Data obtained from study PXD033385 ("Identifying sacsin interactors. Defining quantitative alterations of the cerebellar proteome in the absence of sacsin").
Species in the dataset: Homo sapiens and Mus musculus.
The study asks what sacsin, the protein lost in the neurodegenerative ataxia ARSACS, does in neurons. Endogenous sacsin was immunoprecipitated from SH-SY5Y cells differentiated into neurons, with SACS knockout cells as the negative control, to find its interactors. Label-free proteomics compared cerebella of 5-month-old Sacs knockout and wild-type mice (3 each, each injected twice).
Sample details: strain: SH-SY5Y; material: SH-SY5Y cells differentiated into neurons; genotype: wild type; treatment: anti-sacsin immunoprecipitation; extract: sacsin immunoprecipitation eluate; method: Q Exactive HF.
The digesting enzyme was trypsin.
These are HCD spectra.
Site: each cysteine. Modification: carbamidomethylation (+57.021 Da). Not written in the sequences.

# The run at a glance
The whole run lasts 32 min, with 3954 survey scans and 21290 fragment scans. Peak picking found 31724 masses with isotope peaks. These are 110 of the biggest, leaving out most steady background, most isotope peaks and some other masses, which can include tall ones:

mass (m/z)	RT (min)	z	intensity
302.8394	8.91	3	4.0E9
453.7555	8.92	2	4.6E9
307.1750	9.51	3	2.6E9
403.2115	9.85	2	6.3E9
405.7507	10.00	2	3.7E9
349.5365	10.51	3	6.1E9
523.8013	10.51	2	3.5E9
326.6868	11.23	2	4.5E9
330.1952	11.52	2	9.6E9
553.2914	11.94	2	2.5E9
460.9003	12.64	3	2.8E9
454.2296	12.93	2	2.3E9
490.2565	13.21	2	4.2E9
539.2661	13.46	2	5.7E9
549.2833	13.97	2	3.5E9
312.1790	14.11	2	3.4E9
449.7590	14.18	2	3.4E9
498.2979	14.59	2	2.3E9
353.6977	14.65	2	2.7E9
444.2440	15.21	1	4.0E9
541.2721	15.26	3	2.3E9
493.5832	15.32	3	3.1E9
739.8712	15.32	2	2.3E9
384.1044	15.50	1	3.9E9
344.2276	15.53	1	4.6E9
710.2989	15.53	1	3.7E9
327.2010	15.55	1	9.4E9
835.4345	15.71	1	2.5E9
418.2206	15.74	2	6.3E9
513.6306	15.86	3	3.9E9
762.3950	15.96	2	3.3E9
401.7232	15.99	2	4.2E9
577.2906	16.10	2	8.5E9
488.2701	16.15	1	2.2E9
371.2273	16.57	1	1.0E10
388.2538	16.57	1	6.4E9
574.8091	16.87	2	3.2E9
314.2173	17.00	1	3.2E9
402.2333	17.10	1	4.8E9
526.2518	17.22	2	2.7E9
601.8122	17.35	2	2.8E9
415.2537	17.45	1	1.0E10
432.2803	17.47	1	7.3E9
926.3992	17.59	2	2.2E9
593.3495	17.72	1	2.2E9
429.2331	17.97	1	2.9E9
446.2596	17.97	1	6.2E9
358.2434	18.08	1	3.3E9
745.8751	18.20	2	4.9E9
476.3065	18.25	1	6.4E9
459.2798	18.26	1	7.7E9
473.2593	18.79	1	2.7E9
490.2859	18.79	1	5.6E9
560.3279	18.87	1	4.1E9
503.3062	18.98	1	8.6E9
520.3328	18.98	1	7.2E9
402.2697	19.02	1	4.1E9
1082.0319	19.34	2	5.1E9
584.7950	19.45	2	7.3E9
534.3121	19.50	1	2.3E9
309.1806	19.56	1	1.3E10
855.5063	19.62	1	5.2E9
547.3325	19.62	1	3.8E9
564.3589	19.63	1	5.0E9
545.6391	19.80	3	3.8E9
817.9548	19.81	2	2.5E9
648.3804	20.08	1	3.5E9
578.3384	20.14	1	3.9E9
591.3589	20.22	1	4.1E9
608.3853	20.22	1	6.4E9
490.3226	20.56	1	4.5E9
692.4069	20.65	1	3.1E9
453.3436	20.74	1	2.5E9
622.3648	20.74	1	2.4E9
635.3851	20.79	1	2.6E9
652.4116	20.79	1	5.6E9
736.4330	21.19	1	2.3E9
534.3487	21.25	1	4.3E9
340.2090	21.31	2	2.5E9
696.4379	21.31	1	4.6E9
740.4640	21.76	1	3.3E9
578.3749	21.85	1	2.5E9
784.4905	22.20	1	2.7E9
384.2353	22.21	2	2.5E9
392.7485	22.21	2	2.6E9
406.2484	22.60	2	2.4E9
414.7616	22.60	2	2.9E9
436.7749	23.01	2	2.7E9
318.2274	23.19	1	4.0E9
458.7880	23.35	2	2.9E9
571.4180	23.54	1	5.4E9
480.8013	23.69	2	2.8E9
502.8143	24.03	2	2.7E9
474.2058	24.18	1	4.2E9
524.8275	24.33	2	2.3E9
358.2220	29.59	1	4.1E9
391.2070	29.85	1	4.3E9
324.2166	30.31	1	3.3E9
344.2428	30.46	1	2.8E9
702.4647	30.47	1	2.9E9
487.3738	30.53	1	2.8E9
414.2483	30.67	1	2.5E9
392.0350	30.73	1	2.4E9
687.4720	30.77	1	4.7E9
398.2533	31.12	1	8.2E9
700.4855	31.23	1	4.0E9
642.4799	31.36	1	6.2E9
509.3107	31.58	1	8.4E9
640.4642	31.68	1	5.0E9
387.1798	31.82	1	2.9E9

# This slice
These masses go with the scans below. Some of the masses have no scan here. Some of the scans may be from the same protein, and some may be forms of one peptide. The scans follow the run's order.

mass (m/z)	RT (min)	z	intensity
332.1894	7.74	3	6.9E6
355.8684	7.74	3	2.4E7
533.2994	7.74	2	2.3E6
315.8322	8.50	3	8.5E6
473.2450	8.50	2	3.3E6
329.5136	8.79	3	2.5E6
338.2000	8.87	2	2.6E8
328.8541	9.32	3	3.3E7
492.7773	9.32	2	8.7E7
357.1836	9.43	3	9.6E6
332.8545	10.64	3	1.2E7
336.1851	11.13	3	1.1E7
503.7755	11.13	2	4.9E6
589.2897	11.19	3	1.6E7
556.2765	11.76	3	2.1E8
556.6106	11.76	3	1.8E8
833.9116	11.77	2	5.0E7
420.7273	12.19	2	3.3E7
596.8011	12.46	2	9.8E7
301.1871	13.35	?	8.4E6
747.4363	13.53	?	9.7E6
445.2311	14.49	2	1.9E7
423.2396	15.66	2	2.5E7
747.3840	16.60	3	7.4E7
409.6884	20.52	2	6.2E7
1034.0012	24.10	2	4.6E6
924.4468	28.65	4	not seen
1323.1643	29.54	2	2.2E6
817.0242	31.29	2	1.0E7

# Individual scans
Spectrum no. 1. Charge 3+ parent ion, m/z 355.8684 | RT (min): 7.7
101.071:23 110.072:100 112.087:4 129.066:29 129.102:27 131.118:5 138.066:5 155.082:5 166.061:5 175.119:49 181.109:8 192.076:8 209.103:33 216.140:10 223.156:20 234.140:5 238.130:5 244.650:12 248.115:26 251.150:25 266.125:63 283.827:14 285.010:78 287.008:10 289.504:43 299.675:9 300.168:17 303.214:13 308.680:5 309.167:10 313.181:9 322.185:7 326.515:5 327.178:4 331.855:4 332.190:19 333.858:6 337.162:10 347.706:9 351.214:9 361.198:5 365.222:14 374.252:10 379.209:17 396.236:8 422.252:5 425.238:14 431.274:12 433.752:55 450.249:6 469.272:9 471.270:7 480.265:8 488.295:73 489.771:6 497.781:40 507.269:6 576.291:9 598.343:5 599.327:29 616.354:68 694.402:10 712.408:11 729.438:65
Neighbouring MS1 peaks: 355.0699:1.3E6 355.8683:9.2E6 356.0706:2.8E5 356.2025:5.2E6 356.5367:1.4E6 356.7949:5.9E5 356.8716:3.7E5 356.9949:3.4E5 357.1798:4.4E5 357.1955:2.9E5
Fragment annotation: y1 at 175.119; y2 at 303.214; y3 at 374.252; y4 at 431.274; y4++ at 216.140; y5 at 488.295; y5++ at 244.650; y6 at 616.354; y6++ at 308.680; y7 at 729.438; y7++ at 365.222; y8++ at 433.752; y8+++ at 289.504; y9++ at 469.272; y9+++ at 313.181; y10++ at 497.781; y10+++ at 332.190; b2 at 129.066; b4 at 337.162; b5 at 450.249; y5-NH3 at 471.270; y6-NH3 at 599.327; y6-NH3++ at 300.168; y7-NH3 at 712.408; y8-NH3++ at 425.238; a2 at 101.071; a4 at 309.167; a5 at 422.252; internal AH-CO at 181.109; internal AH at 209.103; internal HL-CO at 223.156; internal HL at 251.150; internal GAH at 266.125; internal AHL at 322.185; internal HLQ at 379.209; imm. H at 110.072; imm. R-NH3 at 112.087
Candidate sequences: {"AGAHLQGGAKR": 0.99}
Protein: Glyceraldehyde-3-phosphate dehydrogenase (GAPDH, P04406)

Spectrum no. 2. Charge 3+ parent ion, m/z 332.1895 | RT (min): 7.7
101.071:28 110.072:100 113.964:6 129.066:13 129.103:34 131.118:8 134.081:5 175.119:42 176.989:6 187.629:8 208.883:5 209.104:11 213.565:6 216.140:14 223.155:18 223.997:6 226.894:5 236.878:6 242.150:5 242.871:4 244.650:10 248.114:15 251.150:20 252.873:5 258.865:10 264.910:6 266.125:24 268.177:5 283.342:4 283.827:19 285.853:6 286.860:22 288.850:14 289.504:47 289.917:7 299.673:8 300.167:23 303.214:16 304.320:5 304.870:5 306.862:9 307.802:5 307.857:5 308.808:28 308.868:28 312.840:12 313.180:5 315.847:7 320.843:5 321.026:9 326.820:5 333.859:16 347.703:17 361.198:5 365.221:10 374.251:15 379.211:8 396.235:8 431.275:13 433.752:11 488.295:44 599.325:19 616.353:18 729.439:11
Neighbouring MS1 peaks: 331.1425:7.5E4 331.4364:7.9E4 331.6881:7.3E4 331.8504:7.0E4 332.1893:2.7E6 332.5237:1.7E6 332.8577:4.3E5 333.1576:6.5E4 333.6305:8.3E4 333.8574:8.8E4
Against scan 1, this peptide measures about 71.04 Da lighter. The two peak together, so the shorter may have broken off the longer in the ion source. Recurring here: scan 1's y5, y5++, y6, y7, y7++, y8++, y8+++ and y9+++. Moved by the same mass: scan 1's b4 to 266.125 (b3 here), b5 to 379.211 (b4 here).
Fragment annotation: y1 at 175.119; y2 at 303.214; y3 at 374.251; y3++ at 187.629; y4 at 431.275; y4++ at 216.140; y5 at 488.295; y5++ at 244.650; y6 at 616.353; y7 at 729.439; y7++ at 365.221; y8++ at 433.752; y8+++ at 289.504; y9+++ at 313.180; b2 at 129.066; b3 at 266.125; b4 at 379.211; y6-NH3 at 599.325; y6-NH3++ at 300.167; b3-H2O at 248.114; b4-H2O at 361.198; a2 at 101.071; internal AH at 209.104; internal HL-CO at 223.155; internal LQ at 242.150; internal HL at 251.150; imm. H at 110.072
Candidate sequences: {"GAHLQGGAKR": 0.99}
Protein: Glyceraldehyde-3-phosphate dehydrogenase (GAPDH, P04406)

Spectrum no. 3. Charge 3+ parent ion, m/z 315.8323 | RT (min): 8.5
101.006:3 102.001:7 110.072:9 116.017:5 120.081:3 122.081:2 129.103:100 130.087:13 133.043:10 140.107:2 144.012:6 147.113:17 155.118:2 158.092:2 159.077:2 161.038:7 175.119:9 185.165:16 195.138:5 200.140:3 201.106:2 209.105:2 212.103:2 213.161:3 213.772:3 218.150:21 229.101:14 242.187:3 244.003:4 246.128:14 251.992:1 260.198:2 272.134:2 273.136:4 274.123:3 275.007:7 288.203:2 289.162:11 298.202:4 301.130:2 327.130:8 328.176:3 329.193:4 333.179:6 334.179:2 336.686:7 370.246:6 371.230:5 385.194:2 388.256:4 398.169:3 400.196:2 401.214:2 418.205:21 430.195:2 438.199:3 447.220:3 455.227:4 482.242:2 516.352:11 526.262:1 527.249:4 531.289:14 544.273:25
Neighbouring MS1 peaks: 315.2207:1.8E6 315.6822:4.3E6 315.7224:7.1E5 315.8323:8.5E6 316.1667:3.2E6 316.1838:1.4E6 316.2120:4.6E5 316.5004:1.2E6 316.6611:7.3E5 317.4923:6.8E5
Fragment annotation: y1 at 147.113; y2 at 218.150; y3 at 333.179; y4 at 447.220; y5 at 544.273; y6++ at 336.686; b2 at 274.123; b7++ at 400.196; y1-H2O at 129.103; y1-NH3 at 130.087; y2-H2O at 200.140; y4-NH3 at 430.195; y5-H2O at 526.262; y5-NH3 at 527.249; y6-NH3++ at 328.176; b3-NH3 at 385.194; b4-NH3 at 482.242; a1 at 133.043; a2 at 246.128; internal PND at 327.130; internal PNDA at 398.169; internal KPND at 455.227
Candidate sequences: {"CIKPNDAK": 0.99}
Protein: Unconventional myosin-Ic (MYO1C, O00159)

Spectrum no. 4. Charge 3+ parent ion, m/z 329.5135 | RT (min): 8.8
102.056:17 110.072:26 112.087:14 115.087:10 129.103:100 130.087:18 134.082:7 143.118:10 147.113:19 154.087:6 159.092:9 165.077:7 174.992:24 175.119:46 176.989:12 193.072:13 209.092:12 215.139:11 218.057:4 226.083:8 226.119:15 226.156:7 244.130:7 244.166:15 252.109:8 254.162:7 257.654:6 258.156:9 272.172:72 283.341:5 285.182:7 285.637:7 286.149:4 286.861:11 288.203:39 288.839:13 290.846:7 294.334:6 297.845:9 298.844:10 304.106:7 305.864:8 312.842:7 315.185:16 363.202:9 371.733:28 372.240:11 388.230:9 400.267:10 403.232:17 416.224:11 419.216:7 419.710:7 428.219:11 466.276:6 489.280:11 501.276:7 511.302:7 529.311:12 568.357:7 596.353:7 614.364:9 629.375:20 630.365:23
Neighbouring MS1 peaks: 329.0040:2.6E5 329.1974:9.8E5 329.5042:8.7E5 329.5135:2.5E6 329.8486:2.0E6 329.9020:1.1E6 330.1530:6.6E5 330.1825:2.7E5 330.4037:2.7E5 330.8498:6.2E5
Fragment annotation: y1 at 147.113; y2 at 244.166; y3 at 400.267; y4 at 529.311; y1-H2O at 129.103; y1-NH3 at 130.087; y2-H2O at 226.156; y4-H2O at 511.302; y7-H2O++ at 428.219; a2 at 215.139; imm. E at 102.056; imm. R-NH3 at 112.087
Candidate sequences: {"LENTERPK": 0.90}
Protein: WD repeat and coiled-coil-containing protein (WDCP, Q9H6R7)

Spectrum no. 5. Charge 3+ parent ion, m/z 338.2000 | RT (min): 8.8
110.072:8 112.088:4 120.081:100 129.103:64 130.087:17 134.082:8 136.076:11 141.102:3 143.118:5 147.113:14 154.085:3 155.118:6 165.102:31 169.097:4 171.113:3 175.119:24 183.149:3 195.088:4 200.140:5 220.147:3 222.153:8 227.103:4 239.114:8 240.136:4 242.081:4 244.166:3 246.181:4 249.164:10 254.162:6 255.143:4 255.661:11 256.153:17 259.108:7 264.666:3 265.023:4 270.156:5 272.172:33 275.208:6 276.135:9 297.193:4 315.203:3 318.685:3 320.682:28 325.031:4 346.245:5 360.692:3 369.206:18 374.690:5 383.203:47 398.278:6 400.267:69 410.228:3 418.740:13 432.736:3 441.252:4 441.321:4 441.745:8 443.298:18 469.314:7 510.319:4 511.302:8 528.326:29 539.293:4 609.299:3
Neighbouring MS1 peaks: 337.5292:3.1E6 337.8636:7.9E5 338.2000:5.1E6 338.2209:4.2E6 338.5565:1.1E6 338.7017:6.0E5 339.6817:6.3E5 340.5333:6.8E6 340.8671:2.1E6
Fragment annotation: y1 at 147.113; y2 at 246.181; b2 at 254.162; b3 at 383.203; b4++ at 270.156; b5++ at 318.685; b7++ at 432.736; y1-H2O at 129.103; y1-NH3 at 130.087; y7-H2O++ at 418.740; b6-NH3++ at 374.690; imm. R-NH3 at 112.088
Candidate sequences: {"RPERPEVK with an M+2 precursor": 0.99}
Protein: Pleckstrin homology domain-containing family A member 6 (PLEKHA6, Q9Y2H5)

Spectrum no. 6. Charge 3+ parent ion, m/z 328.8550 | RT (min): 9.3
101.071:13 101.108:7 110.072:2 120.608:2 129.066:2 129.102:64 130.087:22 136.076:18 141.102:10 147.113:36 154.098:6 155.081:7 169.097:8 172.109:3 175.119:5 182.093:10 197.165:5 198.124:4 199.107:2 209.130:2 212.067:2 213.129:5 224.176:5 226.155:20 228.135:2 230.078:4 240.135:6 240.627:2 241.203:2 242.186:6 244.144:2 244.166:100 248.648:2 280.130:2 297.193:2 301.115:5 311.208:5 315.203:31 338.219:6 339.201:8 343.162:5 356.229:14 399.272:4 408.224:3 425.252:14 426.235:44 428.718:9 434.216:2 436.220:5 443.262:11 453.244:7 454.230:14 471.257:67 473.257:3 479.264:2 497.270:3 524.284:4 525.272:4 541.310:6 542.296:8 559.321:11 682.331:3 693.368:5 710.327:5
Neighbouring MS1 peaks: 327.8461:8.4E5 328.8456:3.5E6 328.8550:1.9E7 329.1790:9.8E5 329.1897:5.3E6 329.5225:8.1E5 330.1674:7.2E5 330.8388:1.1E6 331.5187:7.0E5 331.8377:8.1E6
Fragment annotation: y1 at 147.113; y2 at 244.166; y3 at 315.203; y4 at 443.262; b2 at 242.186; b3 at 356.229; b4 at 471.257; b5 at 542.296; y1-H2O at 129.102; y1-NH3 at 130.087; y2-H2O at 226.155; y3-H2O at 297.193; y4-H2O at 425.252; y4-NH3 at 426.235; y5-NH3 at 497.270; b2-H2O at 224.176; b3-H2O at 338.219; b3-NH3 at 339.201; b4-H2O at 453.244; b4-NH3 at 454.230; b5-H2O at 524.284; b5-NH3 at 525.272; a1 at 101.108; internal AP-CO at 141.102; internal AP at 169.097; internal LN at 228.135; internal ND at 230.078; internal NDA at 301.115; internal LND at 343.162; imm. Q at 101.071
Candidate sequences: {"KLNDAQAPK": 0.99}
Protein: Immunoglobulin G-binding protein A (spa, P38507, Staphylococcus aureus), a common contaminant

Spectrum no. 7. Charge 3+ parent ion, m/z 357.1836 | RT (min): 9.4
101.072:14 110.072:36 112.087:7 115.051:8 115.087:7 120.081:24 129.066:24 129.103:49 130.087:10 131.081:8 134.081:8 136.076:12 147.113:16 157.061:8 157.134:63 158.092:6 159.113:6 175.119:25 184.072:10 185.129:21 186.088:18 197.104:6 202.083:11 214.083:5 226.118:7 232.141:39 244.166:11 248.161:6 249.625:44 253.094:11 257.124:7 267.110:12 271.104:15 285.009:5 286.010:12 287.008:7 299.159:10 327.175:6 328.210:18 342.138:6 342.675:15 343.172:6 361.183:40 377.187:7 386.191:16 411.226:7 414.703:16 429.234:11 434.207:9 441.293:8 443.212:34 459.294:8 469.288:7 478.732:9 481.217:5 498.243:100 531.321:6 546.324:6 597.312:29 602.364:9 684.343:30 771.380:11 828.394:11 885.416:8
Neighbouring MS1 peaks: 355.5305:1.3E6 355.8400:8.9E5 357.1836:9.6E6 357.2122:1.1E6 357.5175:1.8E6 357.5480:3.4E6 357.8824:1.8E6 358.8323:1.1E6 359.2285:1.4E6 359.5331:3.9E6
Fragment annotation: y1 at 175.119; y2 at 232.141; y3 at 361.183; y4 at 498.243; y4++ at 249.625; y5 at 597.312; y5++ at 299.159; y6 at 684.343; y6++ at 342.675; y7 at 771.380; y7++ at 386.191; y8 at 828.394; y8++ at 414.703; y9 at 885.416; y9++ at 443.212; y10++ at 478.732; b2 at 185.129; y1-NH3 at 158.092; y3-H2O at 343.172; y4-NH3 at 481.217; y7-H2O++ at 377.187; y9-H2O++ at 434.207; a2 at 157.134; internal AG-CO at 101.072; internal GG at 115.051; internal AG at 129.066; internal GGS-H2O at 184.072; internal AGG at 186.088; internal GGS at 202.083; internal HE at 267.110; imm. H at 110.072; imm. R-NH3 at 112.087
Candidate sequences: {"LAGGSSVHEGR": 0.99}
Protein: Neurotrypsin (PRSS12, P56730)

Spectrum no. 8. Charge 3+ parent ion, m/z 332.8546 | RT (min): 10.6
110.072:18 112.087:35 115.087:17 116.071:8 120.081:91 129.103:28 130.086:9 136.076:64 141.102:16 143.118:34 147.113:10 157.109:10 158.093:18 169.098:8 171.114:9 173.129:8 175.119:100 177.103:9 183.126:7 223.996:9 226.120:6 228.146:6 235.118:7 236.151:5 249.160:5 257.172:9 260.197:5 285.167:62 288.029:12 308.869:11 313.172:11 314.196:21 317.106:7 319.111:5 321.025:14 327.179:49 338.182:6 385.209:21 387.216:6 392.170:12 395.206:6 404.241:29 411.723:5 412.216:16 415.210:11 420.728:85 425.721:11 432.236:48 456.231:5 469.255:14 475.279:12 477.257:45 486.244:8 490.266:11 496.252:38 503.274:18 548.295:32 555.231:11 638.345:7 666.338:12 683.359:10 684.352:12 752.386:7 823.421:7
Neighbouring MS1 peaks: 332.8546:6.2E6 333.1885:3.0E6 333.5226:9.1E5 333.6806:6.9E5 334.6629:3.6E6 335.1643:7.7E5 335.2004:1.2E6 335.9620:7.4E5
Fragment annotation: y1 at 175.119; y6++ at 385.209; y7++ at 420.728; b2 at 228.146; b3 at 285.167; b4 at 432.236; b5 at 503.274; b6 at 666.338; b7++ at 411.723; y1-H2O at 157.109; y1-NH3 at 158.093; y2-NH3 at 314.196; y3-NH3 at 477.257; y4-NH3 at 548.295; y6-NH3 at 752.386; y7-NH3 at 823.421; y7-NH3++ at 412.216; b4-NH3 at 415.210; b5-NH3 at 486.244; a3 at 257.172; a4 at 404.241; a5 at 475.279; a6 at 638.345; parent-NH3+++ at 327.179; imm. R-NH3 at 112.087; imm. F at 120.081; imm. Y at 136.076
Candidate sequences: {"RAGFAYRR": 0.99}
Protein: Unconventional myosin-Ic (MYO1C, O00159) (or a close relative)

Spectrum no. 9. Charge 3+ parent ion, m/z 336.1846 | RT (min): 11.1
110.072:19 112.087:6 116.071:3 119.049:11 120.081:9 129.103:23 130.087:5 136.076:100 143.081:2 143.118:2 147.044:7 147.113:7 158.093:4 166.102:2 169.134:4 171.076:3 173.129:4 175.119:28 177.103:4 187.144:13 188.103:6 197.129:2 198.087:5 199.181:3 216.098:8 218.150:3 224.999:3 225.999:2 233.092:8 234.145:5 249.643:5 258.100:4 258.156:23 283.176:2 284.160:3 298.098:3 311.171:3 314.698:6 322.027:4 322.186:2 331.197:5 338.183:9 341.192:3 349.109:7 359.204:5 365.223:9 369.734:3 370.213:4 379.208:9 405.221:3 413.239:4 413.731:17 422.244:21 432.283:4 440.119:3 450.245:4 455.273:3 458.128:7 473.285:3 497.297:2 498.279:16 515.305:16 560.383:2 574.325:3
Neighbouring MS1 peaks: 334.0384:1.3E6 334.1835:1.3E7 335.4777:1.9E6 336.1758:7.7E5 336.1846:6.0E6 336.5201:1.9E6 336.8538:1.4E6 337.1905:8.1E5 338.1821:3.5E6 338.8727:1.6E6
Fragment annotation: y1 at 175.119; y4 at 515.305; y4++ at 258.156; y5++ at 314.698; y6++ at 365.223; y7++ at 422.244; y1-NH3 at 158.093; y4-H2O at 497.297; y4-NH3 at 498.279; y4-NH3++ at 249.643; y7-H2O++ at 413.239; y7-NH3++ at 413.731; internal NT-CO at 188.103; internal NT-H2O at 198.087; internal NT at 216.098; internal PSR at 341.192; imm. R-NH3 at 112.087; imm. Y at 136.076
Candidate sequences: {"YNTLPSRR": 0.98}
Protein: Formin-like protein 2 (FMNL2, Q96PY5)

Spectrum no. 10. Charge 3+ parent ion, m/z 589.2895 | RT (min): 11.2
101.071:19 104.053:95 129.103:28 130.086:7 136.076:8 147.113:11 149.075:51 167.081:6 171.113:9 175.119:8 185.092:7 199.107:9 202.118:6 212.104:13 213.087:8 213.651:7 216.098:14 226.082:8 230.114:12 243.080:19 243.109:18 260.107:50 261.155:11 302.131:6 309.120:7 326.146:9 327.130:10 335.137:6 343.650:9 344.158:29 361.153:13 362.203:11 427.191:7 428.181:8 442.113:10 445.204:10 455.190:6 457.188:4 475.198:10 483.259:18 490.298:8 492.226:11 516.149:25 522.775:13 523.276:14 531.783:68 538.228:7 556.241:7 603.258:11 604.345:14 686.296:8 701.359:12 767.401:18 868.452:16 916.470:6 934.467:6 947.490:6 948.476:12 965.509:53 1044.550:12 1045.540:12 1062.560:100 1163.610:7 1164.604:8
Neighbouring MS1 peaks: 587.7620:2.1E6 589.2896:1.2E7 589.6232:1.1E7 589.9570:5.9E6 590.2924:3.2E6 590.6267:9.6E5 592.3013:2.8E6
Fragment annotation: y1 at 147.113; y2 at 261.155; y3 at 362.203; y4 at 490.298; y5 at 604.345; y6 at 767.401; y7 at 868.452; y8 at 965.509; y8++ at 483.259; y9 at 1062.560; y9++ at 531.783; y10 at 1163.610; b2 at 260.107; b3 at 361.153; b4 at 475.198; b5 at 603.258; y1-H2O at 129.103; y1-NH3 at 130.086; y8-H2O at 947.490; y8-NH3 at 948.476; y9-H2O at 1044.550; y9-NH3 at 1045.540; y9-H2O++ at 522.775; y9-NH3++ at 523.276; b2-NH3 at 243.080; b4-H2O at 457.188; b6-H2O at 686.296; internal TP-CO at 171.113; internal TP at 199.107; internal QT-CO at 202.118; internal QT-H2O at 212.104; internal TN at 216.098; internal QT at 230.114; internal NQ at 243.109; internal QTN-H2O at 326.146; internal QTN at 344.158; internal TNQT at 445.204; internal PPTYNK at 701.359; imm. Q at 101.071; imm. M at 104.053; imm. Y at 136.076; y10 isotope at 1164.604
Candidate sequences: {"MQTNQTPPTYNKTNK": 0.99}
Protein: V-type proton ATPase 116 kDa subunit a 1 (ATP6V0A1, Q93050)

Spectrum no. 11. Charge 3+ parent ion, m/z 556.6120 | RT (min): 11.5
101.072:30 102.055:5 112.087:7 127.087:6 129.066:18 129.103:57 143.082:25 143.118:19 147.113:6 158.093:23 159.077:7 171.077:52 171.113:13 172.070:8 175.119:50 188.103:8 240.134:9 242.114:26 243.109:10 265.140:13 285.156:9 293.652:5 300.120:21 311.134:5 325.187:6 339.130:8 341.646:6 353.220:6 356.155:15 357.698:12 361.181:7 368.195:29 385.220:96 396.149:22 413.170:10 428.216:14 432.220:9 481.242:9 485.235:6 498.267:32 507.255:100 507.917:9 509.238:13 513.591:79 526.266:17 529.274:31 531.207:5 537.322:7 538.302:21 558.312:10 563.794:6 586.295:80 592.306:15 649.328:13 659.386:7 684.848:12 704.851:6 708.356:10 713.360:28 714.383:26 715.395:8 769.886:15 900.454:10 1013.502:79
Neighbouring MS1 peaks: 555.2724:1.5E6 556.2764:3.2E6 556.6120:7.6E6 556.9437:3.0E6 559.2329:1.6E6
Fragment annotation: y1 at 175.119; y5 at 529.274; y5++ at 265.140; y6 at 586.295; y6++ at 293.652; y7++ at 357.698; y14++ at 684.848; y15++ at 713.360; b3 at 242.114; y1-NH3 at 158.093; y15-NH3++ at 704.851; a2 at 127.087; internal PGKN[+0.9840]GA at 526.266; imm. E at 102.055; imm. R-NH3 at 112.087
Candidate sequences: {"GPSGEPGKN[+0.9840]GAKGEPGAR with an M+1 precursor": 0.30}
Protein: Collagen alpha-1(III) chain (Col3a1, P08121, Mus musculus), if the peptide is right

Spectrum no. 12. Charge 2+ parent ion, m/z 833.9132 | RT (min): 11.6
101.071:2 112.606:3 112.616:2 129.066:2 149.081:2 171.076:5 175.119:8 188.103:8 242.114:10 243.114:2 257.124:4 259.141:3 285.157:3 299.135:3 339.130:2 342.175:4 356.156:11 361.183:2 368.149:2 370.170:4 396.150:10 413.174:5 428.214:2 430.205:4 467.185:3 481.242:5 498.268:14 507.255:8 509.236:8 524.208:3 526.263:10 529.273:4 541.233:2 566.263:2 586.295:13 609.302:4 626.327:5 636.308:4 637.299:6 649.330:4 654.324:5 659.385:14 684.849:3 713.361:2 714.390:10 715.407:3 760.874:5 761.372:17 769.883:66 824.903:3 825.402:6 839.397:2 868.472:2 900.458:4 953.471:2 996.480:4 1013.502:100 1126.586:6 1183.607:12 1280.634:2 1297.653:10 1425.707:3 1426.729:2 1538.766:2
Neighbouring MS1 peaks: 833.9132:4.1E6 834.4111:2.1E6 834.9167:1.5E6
Fragment annotation: y1 at 175.119; y5 at 529.273; y6 at 586.295; y7 at 714.390; y14++ at 684.849; y15 at 1425.707; y15++ at 713.361; b3 at 242.114; b4 at 299.135; parent-H2O++ at 824.903; parent-NH3++ at 825.402
Candidate sequences: {"GPSGEPGKN[+0.9840]GAKGEPGAR": 0.45}
Protein: Collagen alpha-1(III) chain (Col3a1, P08121, Mus musculus), if the peptide is right

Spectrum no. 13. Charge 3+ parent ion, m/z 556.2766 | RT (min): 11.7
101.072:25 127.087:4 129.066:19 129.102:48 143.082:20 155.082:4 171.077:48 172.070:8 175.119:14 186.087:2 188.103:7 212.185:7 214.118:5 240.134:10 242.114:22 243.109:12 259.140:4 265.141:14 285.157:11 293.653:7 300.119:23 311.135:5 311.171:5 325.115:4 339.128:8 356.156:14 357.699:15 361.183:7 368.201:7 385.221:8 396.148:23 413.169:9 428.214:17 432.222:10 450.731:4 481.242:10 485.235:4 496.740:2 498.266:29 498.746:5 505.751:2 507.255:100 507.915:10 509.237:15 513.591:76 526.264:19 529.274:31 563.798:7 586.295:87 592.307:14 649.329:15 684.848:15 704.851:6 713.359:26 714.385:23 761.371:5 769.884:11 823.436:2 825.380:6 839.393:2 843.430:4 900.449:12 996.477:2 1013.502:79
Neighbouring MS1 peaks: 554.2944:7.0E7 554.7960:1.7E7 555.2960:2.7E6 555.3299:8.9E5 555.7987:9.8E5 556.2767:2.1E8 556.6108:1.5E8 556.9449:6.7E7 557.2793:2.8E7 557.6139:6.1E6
Fragment annotation: y1 at 175.119; y5 at 529.274; y5++ at 265.141; y6 at 586.295; y6++ at 293.653; y7 at 714.385; y7++ at 357.699; y14++ at 684.848; y15++ at 713.359; b2 at 155.082; b3 at 242.114; b9 at 825.380; y15-NH3++ at 704.851; a2 at 127.087; a3 at 214.118; internal PGKN[+0.9840]GA at 526.264
Candidate sequences: {"GPSGEPGKN[+0.9840]GAKGEPGAR": 0.60, "GPSGEPGKN[+0.9840]GAKGPEGAR": 0.05}
The order of two neighbouring residues is in doubt.
Protein: Collagen alpha-1(III) chain (Col3a1, P08121, Mus musculus), if the peptide is right

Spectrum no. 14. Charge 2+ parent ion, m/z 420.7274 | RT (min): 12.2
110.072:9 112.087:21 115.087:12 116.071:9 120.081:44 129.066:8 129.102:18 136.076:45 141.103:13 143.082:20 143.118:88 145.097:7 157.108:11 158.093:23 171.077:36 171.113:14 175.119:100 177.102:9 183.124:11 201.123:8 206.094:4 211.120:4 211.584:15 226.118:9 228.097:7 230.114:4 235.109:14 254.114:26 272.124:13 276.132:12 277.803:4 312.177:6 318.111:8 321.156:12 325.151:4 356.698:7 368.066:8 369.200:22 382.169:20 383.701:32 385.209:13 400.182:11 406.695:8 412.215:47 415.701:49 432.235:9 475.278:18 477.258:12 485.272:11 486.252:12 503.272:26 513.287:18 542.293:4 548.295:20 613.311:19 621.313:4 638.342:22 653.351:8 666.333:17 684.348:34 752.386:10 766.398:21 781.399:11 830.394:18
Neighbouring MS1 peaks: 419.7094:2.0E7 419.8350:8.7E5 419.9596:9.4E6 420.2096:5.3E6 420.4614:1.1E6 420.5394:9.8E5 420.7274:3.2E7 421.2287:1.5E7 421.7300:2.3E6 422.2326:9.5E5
Against scan 8, the neutral mass is about 156.10 Da lighter. Recurring here: that scan's b4, b5, b6 and y1.
Fragment annotation: y1 at 175.119; y5 at 613.311; y6 at 684.348; b4 at 432.235; b5 at 503.272; b6 at 666.333; y1-H2O at 157.108; y1-NH3 at 158.093; y2-NH3 at 321.156; b2-NH3 at 211.120; b5-NH3 at 486.252; a5 at 475.278; a6 at 638.342; parent-NH3++ at 412.215; internal AGF at 276.132; imm. R-NH3 at 112.087; imm. F at 120.081; imm. Y at 136.076
Candidate sequences: {"RAGFAYR": 0.98}
Protein: Unconventional myosin-Ic (MYO1C, O00159) (or a close relative)

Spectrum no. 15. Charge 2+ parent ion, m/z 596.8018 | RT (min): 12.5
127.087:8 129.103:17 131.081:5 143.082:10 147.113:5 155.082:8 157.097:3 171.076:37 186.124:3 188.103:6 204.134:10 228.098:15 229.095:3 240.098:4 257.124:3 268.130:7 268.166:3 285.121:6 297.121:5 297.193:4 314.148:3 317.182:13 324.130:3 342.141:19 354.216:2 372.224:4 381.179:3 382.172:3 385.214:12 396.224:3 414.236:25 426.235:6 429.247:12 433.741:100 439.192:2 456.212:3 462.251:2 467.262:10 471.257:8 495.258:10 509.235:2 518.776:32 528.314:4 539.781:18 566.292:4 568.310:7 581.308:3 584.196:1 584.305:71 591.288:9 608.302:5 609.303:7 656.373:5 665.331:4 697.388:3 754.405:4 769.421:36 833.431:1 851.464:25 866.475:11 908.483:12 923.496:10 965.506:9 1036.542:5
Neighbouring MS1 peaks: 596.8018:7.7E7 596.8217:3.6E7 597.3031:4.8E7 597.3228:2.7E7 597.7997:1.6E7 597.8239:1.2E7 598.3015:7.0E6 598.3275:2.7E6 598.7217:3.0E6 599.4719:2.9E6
Fragment annotation: y1 at 147.113; y2 at 204.134; y8 at 908.483; y9 at 965.506; y10++ at 539.781; b2 at 228.098; b3 at 285.121; y1-H2O at 129.103; y2-H2O at 186.124; a3 at 257.124
Candidate sequences: {"NP[+15.9949]GNLYDKAGK": 0.40}
Protein: Dolichyl-diphosphooligosaccharide--protein glycosyltransferase subunit STT3B (Stt3b, Q3TDQ1, Mus musculus), if the peptide is right

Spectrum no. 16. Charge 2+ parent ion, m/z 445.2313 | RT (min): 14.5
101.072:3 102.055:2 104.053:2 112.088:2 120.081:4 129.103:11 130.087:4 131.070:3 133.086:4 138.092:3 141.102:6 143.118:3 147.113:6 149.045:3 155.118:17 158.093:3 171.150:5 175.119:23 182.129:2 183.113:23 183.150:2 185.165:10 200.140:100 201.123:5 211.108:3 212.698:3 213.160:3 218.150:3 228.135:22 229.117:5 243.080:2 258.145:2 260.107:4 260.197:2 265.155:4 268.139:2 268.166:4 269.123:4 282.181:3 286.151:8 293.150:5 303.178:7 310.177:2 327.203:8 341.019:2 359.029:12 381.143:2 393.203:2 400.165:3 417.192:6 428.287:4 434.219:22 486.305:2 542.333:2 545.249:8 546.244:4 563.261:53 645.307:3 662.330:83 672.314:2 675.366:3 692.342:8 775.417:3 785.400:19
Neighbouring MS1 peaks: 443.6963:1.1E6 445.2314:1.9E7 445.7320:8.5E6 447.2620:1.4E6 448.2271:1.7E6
Fragment annotation: y1 at 175.119; y2 at 303.178; y3 at 434.219; y4 at 563.261; y5 at 662.330; y6 at 775.417; b2 at 228.135; b3 at 327.203; y1-NH3 at 158.093; y2-NH3 at 286.151; y3-NH3 at 417.192; y4-H2O at 545.249; y5-NH3 at 645.307; b2-NH3 at 211.108; b3-NH3 at 310.177; a2 at 200.140; internal LV-CO at 185.165; internal VE-CO at 201.123; internal LV at 213.160; internal VE at 229.117; internal MQ at 260.107; imm. Q at 101.072; imm. E at 102.055; imm. M at 104.053; imm. R-NH3 at 112.088
Candidate sequences: {"NLVEMQR": 0.99}
Protein: WD repeat and coiled-coil-containing protein (WDCP, Q9H6R7)

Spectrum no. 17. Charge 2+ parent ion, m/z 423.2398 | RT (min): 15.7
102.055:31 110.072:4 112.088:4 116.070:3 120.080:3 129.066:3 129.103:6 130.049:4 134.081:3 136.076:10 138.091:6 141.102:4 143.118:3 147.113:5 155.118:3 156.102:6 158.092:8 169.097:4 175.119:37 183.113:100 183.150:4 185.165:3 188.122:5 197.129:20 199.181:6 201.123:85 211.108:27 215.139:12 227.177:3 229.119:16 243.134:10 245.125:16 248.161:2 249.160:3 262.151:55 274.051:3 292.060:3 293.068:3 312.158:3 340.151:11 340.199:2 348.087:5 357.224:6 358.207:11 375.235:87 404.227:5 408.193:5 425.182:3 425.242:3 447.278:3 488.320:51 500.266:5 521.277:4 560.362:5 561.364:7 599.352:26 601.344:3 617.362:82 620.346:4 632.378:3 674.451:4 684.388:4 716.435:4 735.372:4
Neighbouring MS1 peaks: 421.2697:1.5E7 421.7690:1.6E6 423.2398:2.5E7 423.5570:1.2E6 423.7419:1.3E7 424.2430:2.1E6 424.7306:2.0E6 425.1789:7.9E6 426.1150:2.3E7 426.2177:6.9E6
Fragment annotation: y1 at 175.119; y2 at 262.151; y3 at 375.235; y4 at 488.320; y5 at 617.362; y6 at 716.435; b2 at 229.119; y1-NH3 at 158.092; y2-NH3 at 245.125; y3-H2O at 357.224; y3-NH3 at 358.207; y5-H2O at 599.352; b2-H2O at 211.108; b3-H2O at 340.151; a1 at 102.055; a2 at 201.123; internal IL-CO at 199.181; internal EI-CO at 215.139; internal IL at 227.177; internal EI at 243.134; imm. R-NH3 at 112.088
Candidate sequences: {"EVEILSR": 0.99}
Protein: WD repeat and coiled-coil-containing protein (WDCP, Q9H6R7) (or a close relative)

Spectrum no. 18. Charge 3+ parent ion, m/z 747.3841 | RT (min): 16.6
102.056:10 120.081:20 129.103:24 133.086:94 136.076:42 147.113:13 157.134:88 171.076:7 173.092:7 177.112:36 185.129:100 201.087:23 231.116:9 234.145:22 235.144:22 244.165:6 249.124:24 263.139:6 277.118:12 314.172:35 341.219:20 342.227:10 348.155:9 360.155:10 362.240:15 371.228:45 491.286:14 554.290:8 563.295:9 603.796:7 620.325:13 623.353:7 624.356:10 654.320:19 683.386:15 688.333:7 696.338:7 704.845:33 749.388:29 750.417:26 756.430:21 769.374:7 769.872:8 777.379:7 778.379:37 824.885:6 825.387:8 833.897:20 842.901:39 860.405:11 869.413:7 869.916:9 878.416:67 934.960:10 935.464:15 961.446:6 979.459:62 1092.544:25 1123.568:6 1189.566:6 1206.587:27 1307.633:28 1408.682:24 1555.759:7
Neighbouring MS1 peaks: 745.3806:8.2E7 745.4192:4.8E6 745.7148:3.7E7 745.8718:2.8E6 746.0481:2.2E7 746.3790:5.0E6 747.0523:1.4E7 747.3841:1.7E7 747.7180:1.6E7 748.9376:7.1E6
Fragment annotation: y1 at 147.113; y2 at 234.145; y12 at 1307.633; y12++ at 654.320; y13 at 1408.682; y13++ at 704.845; y1-H2O at 129.103; y3-H2O++ at 173.092; imm. E at 102.056; imm. F at 120.081
Candidate sequences: {"QTVEFLLTKNANANAFNESK with an M+1 precursor": 0.55}
Protein: Ankyrin repeat domain-containing protein 30B (ANKRD30B, Q9BXX2), if the peptide is right

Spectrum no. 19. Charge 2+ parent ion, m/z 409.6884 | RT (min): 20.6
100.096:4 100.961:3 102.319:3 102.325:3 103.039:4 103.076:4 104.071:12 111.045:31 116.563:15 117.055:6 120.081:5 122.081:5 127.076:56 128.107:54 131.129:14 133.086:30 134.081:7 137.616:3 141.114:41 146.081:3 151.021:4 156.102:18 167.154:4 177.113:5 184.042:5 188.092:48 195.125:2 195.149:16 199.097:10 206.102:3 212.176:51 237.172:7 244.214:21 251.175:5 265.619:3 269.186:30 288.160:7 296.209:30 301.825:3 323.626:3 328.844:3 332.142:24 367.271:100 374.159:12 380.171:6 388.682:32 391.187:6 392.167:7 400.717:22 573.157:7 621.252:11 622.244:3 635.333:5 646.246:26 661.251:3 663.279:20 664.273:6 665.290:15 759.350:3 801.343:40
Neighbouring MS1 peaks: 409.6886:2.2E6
Fragment annotation: none made
Candidate sequences: no confident match

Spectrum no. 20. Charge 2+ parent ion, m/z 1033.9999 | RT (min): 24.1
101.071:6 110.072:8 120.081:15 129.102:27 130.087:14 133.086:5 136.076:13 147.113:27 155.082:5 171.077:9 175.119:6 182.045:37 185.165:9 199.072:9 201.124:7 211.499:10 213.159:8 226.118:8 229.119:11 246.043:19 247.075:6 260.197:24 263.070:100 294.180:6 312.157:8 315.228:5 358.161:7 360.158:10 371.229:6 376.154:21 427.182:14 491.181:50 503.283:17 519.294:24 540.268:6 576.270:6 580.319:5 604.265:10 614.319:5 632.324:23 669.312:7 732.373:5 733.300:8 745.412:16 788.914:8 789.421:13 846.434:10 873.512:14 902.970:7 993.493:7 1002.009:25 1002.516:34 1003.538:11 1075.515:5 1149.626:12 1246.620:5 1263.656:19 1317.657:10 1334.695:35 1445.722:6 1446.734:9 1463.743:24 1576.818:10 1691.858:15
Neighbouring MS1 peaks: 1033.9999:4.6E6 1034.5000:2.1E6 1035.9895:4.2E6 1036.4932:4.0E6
Fragment annotation: y1 at 147.113; y2 at 260.197; y4 at 503.283; y5 at 632.324; y6 at 745.412; y7 at 873.512; y9 at 1149.626; y10 at 1263.656; y11 at 1334.695; y12 at 1463.743; y12++ at 732.373; y13 at 1576.818; y13++ at 788.914; y14 at 1691.858; y14++ at 846.434; y15++ at 902.970; b2 at 263.070; b3 at 376.154; b4 at 491.181; b5 at 604.265; b6 at 733.300; y1-H2O at 129.102; y1-NH3 at 130.087; y3-H2O at 371.229; y5-H2O at 614.319; y10-NH3 at 1246.620; y11-NH3 at 1317.657; y12-H2O at 1445.722; b2-CH4SO at 199.072; b3-CH4SO at 312.157; b4-CH4SO at 427.182; b5-CH4SO at 540.268; b6-CH4SO at 669.312; a5 at 576.270; parent-CH4SO++ at 1002.009; internal ID-CO at 201.124; internal ID at 229.119; internal DLE at 358.161; imm. F at 120.081; y13++ isotope at 789.421; parent-CH4SO++ isotope at 1002.516; y12-H2O isotope at 1446.734
Candidate sequences: {"DM[+15.9949]IDLEANFEKIENELK": 0.99}
Protein: V-type proton ATPase 116 kDa subunit a 1 (ATP6V0A1, Q93050)

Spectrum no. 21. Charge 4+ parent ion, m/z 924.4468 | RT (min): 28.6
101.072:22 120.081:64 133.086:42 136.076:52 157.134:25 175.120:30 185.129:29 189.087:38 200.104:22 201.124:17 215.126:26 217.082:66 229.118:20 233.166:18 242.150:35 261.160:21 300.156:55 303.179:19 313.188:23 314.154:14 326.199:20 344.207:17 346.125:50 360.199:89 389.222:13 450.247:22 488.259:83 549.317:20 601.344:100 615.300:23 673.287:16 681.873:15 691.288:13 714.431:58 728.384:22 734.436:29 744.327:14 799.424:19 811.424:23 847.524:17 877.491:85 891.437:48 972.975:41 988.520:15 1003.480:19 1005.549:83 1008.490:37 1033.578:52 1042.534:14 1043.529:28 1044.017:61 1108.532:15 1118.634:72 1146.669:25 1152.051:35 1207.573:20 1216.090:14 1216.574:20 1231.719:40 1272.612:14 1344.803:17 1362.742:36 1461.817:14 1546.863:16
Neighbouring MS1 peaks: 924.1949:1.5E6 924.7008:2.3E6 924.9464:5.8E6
Fragment annotation: y1 at 175.120; y3 at 450.247; y4 at 549.317; y6 at 734.436; y7 at 847.524; y9 at 1033.578; y10 at 1146.669; y12 at 1362.742; y12++ at 681.873; y13 at 1461.817; y14++ at 811.424; y15++ at 891.437; y16++ at 972.975; y17++ at 1008.490; y18++ at 1044.017; y19++ at 1108.532; y20++ at 1152.051; y21++ at 1216.090; y22++ at 1272.612; b2 at 217.082; b3 at 346.125; b6 at 691.288; b9 at 1003.480; y21-NH3++ at 1207.573; b6-H2O at 673.287; b7-H2O at 744.327; a2 at 189.087; internal LA-CO at 157.134; internal LA at 185.129; internal AQ at 200.104; internal LF-CO at 233.166; internal QL at 242.150; internal LF at 261.160; internal ELG at 300.156; internal LAQ at 313.188; internal QLF at 389.222; imm. Q at 101.072; imm. F at 120.081; imm. Y at 136.076
Candidate sequences: {"SEEMTLAQLFLQSEAAYCCVSELGELGKVQFR with an M+1 precursor": 0.99}
Protein: V-type proton ATPase 116 kDa subunit a 1 (ATP6V0A1, Q93050)

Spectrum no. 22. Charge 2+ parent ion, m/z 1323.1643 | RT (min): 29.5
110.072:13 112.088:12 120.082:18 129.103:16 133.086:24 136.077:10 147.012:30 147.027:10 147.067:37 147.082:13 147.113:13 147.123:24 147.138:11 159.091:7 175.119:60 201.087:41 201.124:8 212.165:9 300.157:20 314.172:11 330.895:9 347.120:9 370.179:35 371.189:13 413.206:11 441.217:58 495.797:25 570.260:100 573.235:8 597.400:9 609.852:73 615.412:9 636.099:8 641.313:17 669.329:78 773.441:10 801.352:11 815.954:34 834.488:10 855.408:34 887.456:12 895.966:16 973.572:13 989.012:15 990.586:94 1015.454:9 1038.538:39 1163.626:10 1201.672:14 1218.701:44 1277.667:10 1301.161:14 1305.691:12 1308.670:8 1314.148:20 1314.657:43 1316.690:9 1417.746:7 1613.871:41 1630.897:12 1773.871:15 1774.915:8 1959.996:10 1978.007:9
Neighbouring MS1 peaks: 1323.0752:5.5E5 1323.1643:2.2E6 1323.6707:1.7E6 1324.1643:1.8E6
Fragment annotation: none made
Candidate sequences: no peptide assigned

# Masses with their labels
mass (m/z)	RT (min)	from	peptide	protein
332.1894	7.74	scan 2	GAHLQGGAKR	GAPDH
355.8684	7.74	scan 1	AGAHLQGGAKR	GAPDH
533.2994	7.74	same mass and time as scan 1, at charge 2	AGAHLQGGAKR	GAPDH
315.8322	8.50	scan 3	CIKPNDAK	MYO1C
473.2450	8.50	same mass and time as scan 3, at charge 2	CIKPNDAK	MYO1C
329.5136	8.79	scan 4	LENTERPK	WDCP
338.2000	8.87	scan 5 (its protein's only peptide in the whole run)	RPERPEVK with an M+2 precursor	PLEKHA6 (rests on one peptide)
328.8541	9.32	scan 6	KLNDAQAPK	spa of Staphylococcus aureus, a contaminant
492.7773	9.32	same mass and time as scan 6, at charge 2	KLNDAQAPK	spa of Staphylococcus aureus, a contaminant
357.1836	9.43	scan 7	LAGGSSVHEGR	PRSS12
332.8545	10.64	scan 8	RAGFAYRR	MYO1C (or a close relative)
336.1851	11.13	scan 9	YNTLPSRR	FMNL2
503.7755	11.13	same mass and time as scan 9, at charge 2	YNTLPSRR	FMNL2
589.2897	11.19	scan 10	MQTNQTPPTYNKTNK	ATP6V0A1
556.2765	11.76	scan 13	GPSGEPGKN[+0.9840]GAKGEPGAR (uncertain)	Col3a1, if the peptide is right
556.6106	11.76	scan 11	GPSGEPGKN[+0.9840]GAKGEPGAR with an M+1 precursor (only a guess)	Col3a1, if the peptide is right
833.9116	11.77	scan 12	GPSGEPGKN[+0.9840]GAKGEPGAR (only a guess)	Col3a1, if the peptide is right
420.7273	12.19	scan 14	RAGFAYR	MYO1C (or a close relative)
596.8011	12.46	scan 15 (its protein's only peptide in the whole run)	NP[+15.9949]GNLYDKAGK (only a guess)	Stt3b, if the peptide is right (rests on one peptide)
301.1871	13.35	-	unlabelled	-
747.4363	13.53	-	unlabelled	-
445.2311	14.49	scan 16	NLVEMQR	WDCP
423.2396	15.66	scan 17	EVEILSR	WDCP (or a close relative)
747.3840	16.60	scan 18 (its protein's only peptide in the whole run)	QTVEFLLTKNANANAFNESK with an M+1 precursor (uncertain)	ANKRD30B, if the peptide is right (rests on one peptide)
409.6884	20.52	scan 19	unlabelled	-
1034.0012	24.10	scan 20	DM[+15.9949]IDLEANFEKIENELK	ATP6V0A1
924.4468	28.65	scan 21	SEEMTLAQLFLQSEAAYCCVSELGELGKVQFR with an M+1 precursor	ATP6V0A1
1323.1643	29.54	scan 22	unlabelled	-
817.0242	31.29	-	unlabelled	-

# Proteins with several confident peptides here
- Scans 1 and 2: 2 peptides of Glyceraldehyde-3-phosphate dehydrogenase (GAPDH, P04406). These scans cover residues 108-118 of its 335 residues.
- Scans 3, 8 and 14: 3 peptides of Unconventional myosin-Ic (MYO1C, O00159). These scans cover residues 625-632 and 659-666 of its 1063 residues. 2 of the peptides could also come from a close relative.
- Scans 4, 16 and 17: 3 peptides of WD repeat and coiled-coil-containing protein (WDCP, Q9H6R7). These scans cover residues 382-389 and 560-573 of its 721 residues. 1 of the peptides could also come from a close relative.
- Scans 10, 20 and 21: 3 peptides of V-type proton ATPase 116 kDa subunit a 1 (ATP6V0A1, Q93050). These scans cover residues 7-38, 93-109 and 355-369 of its 837 residues.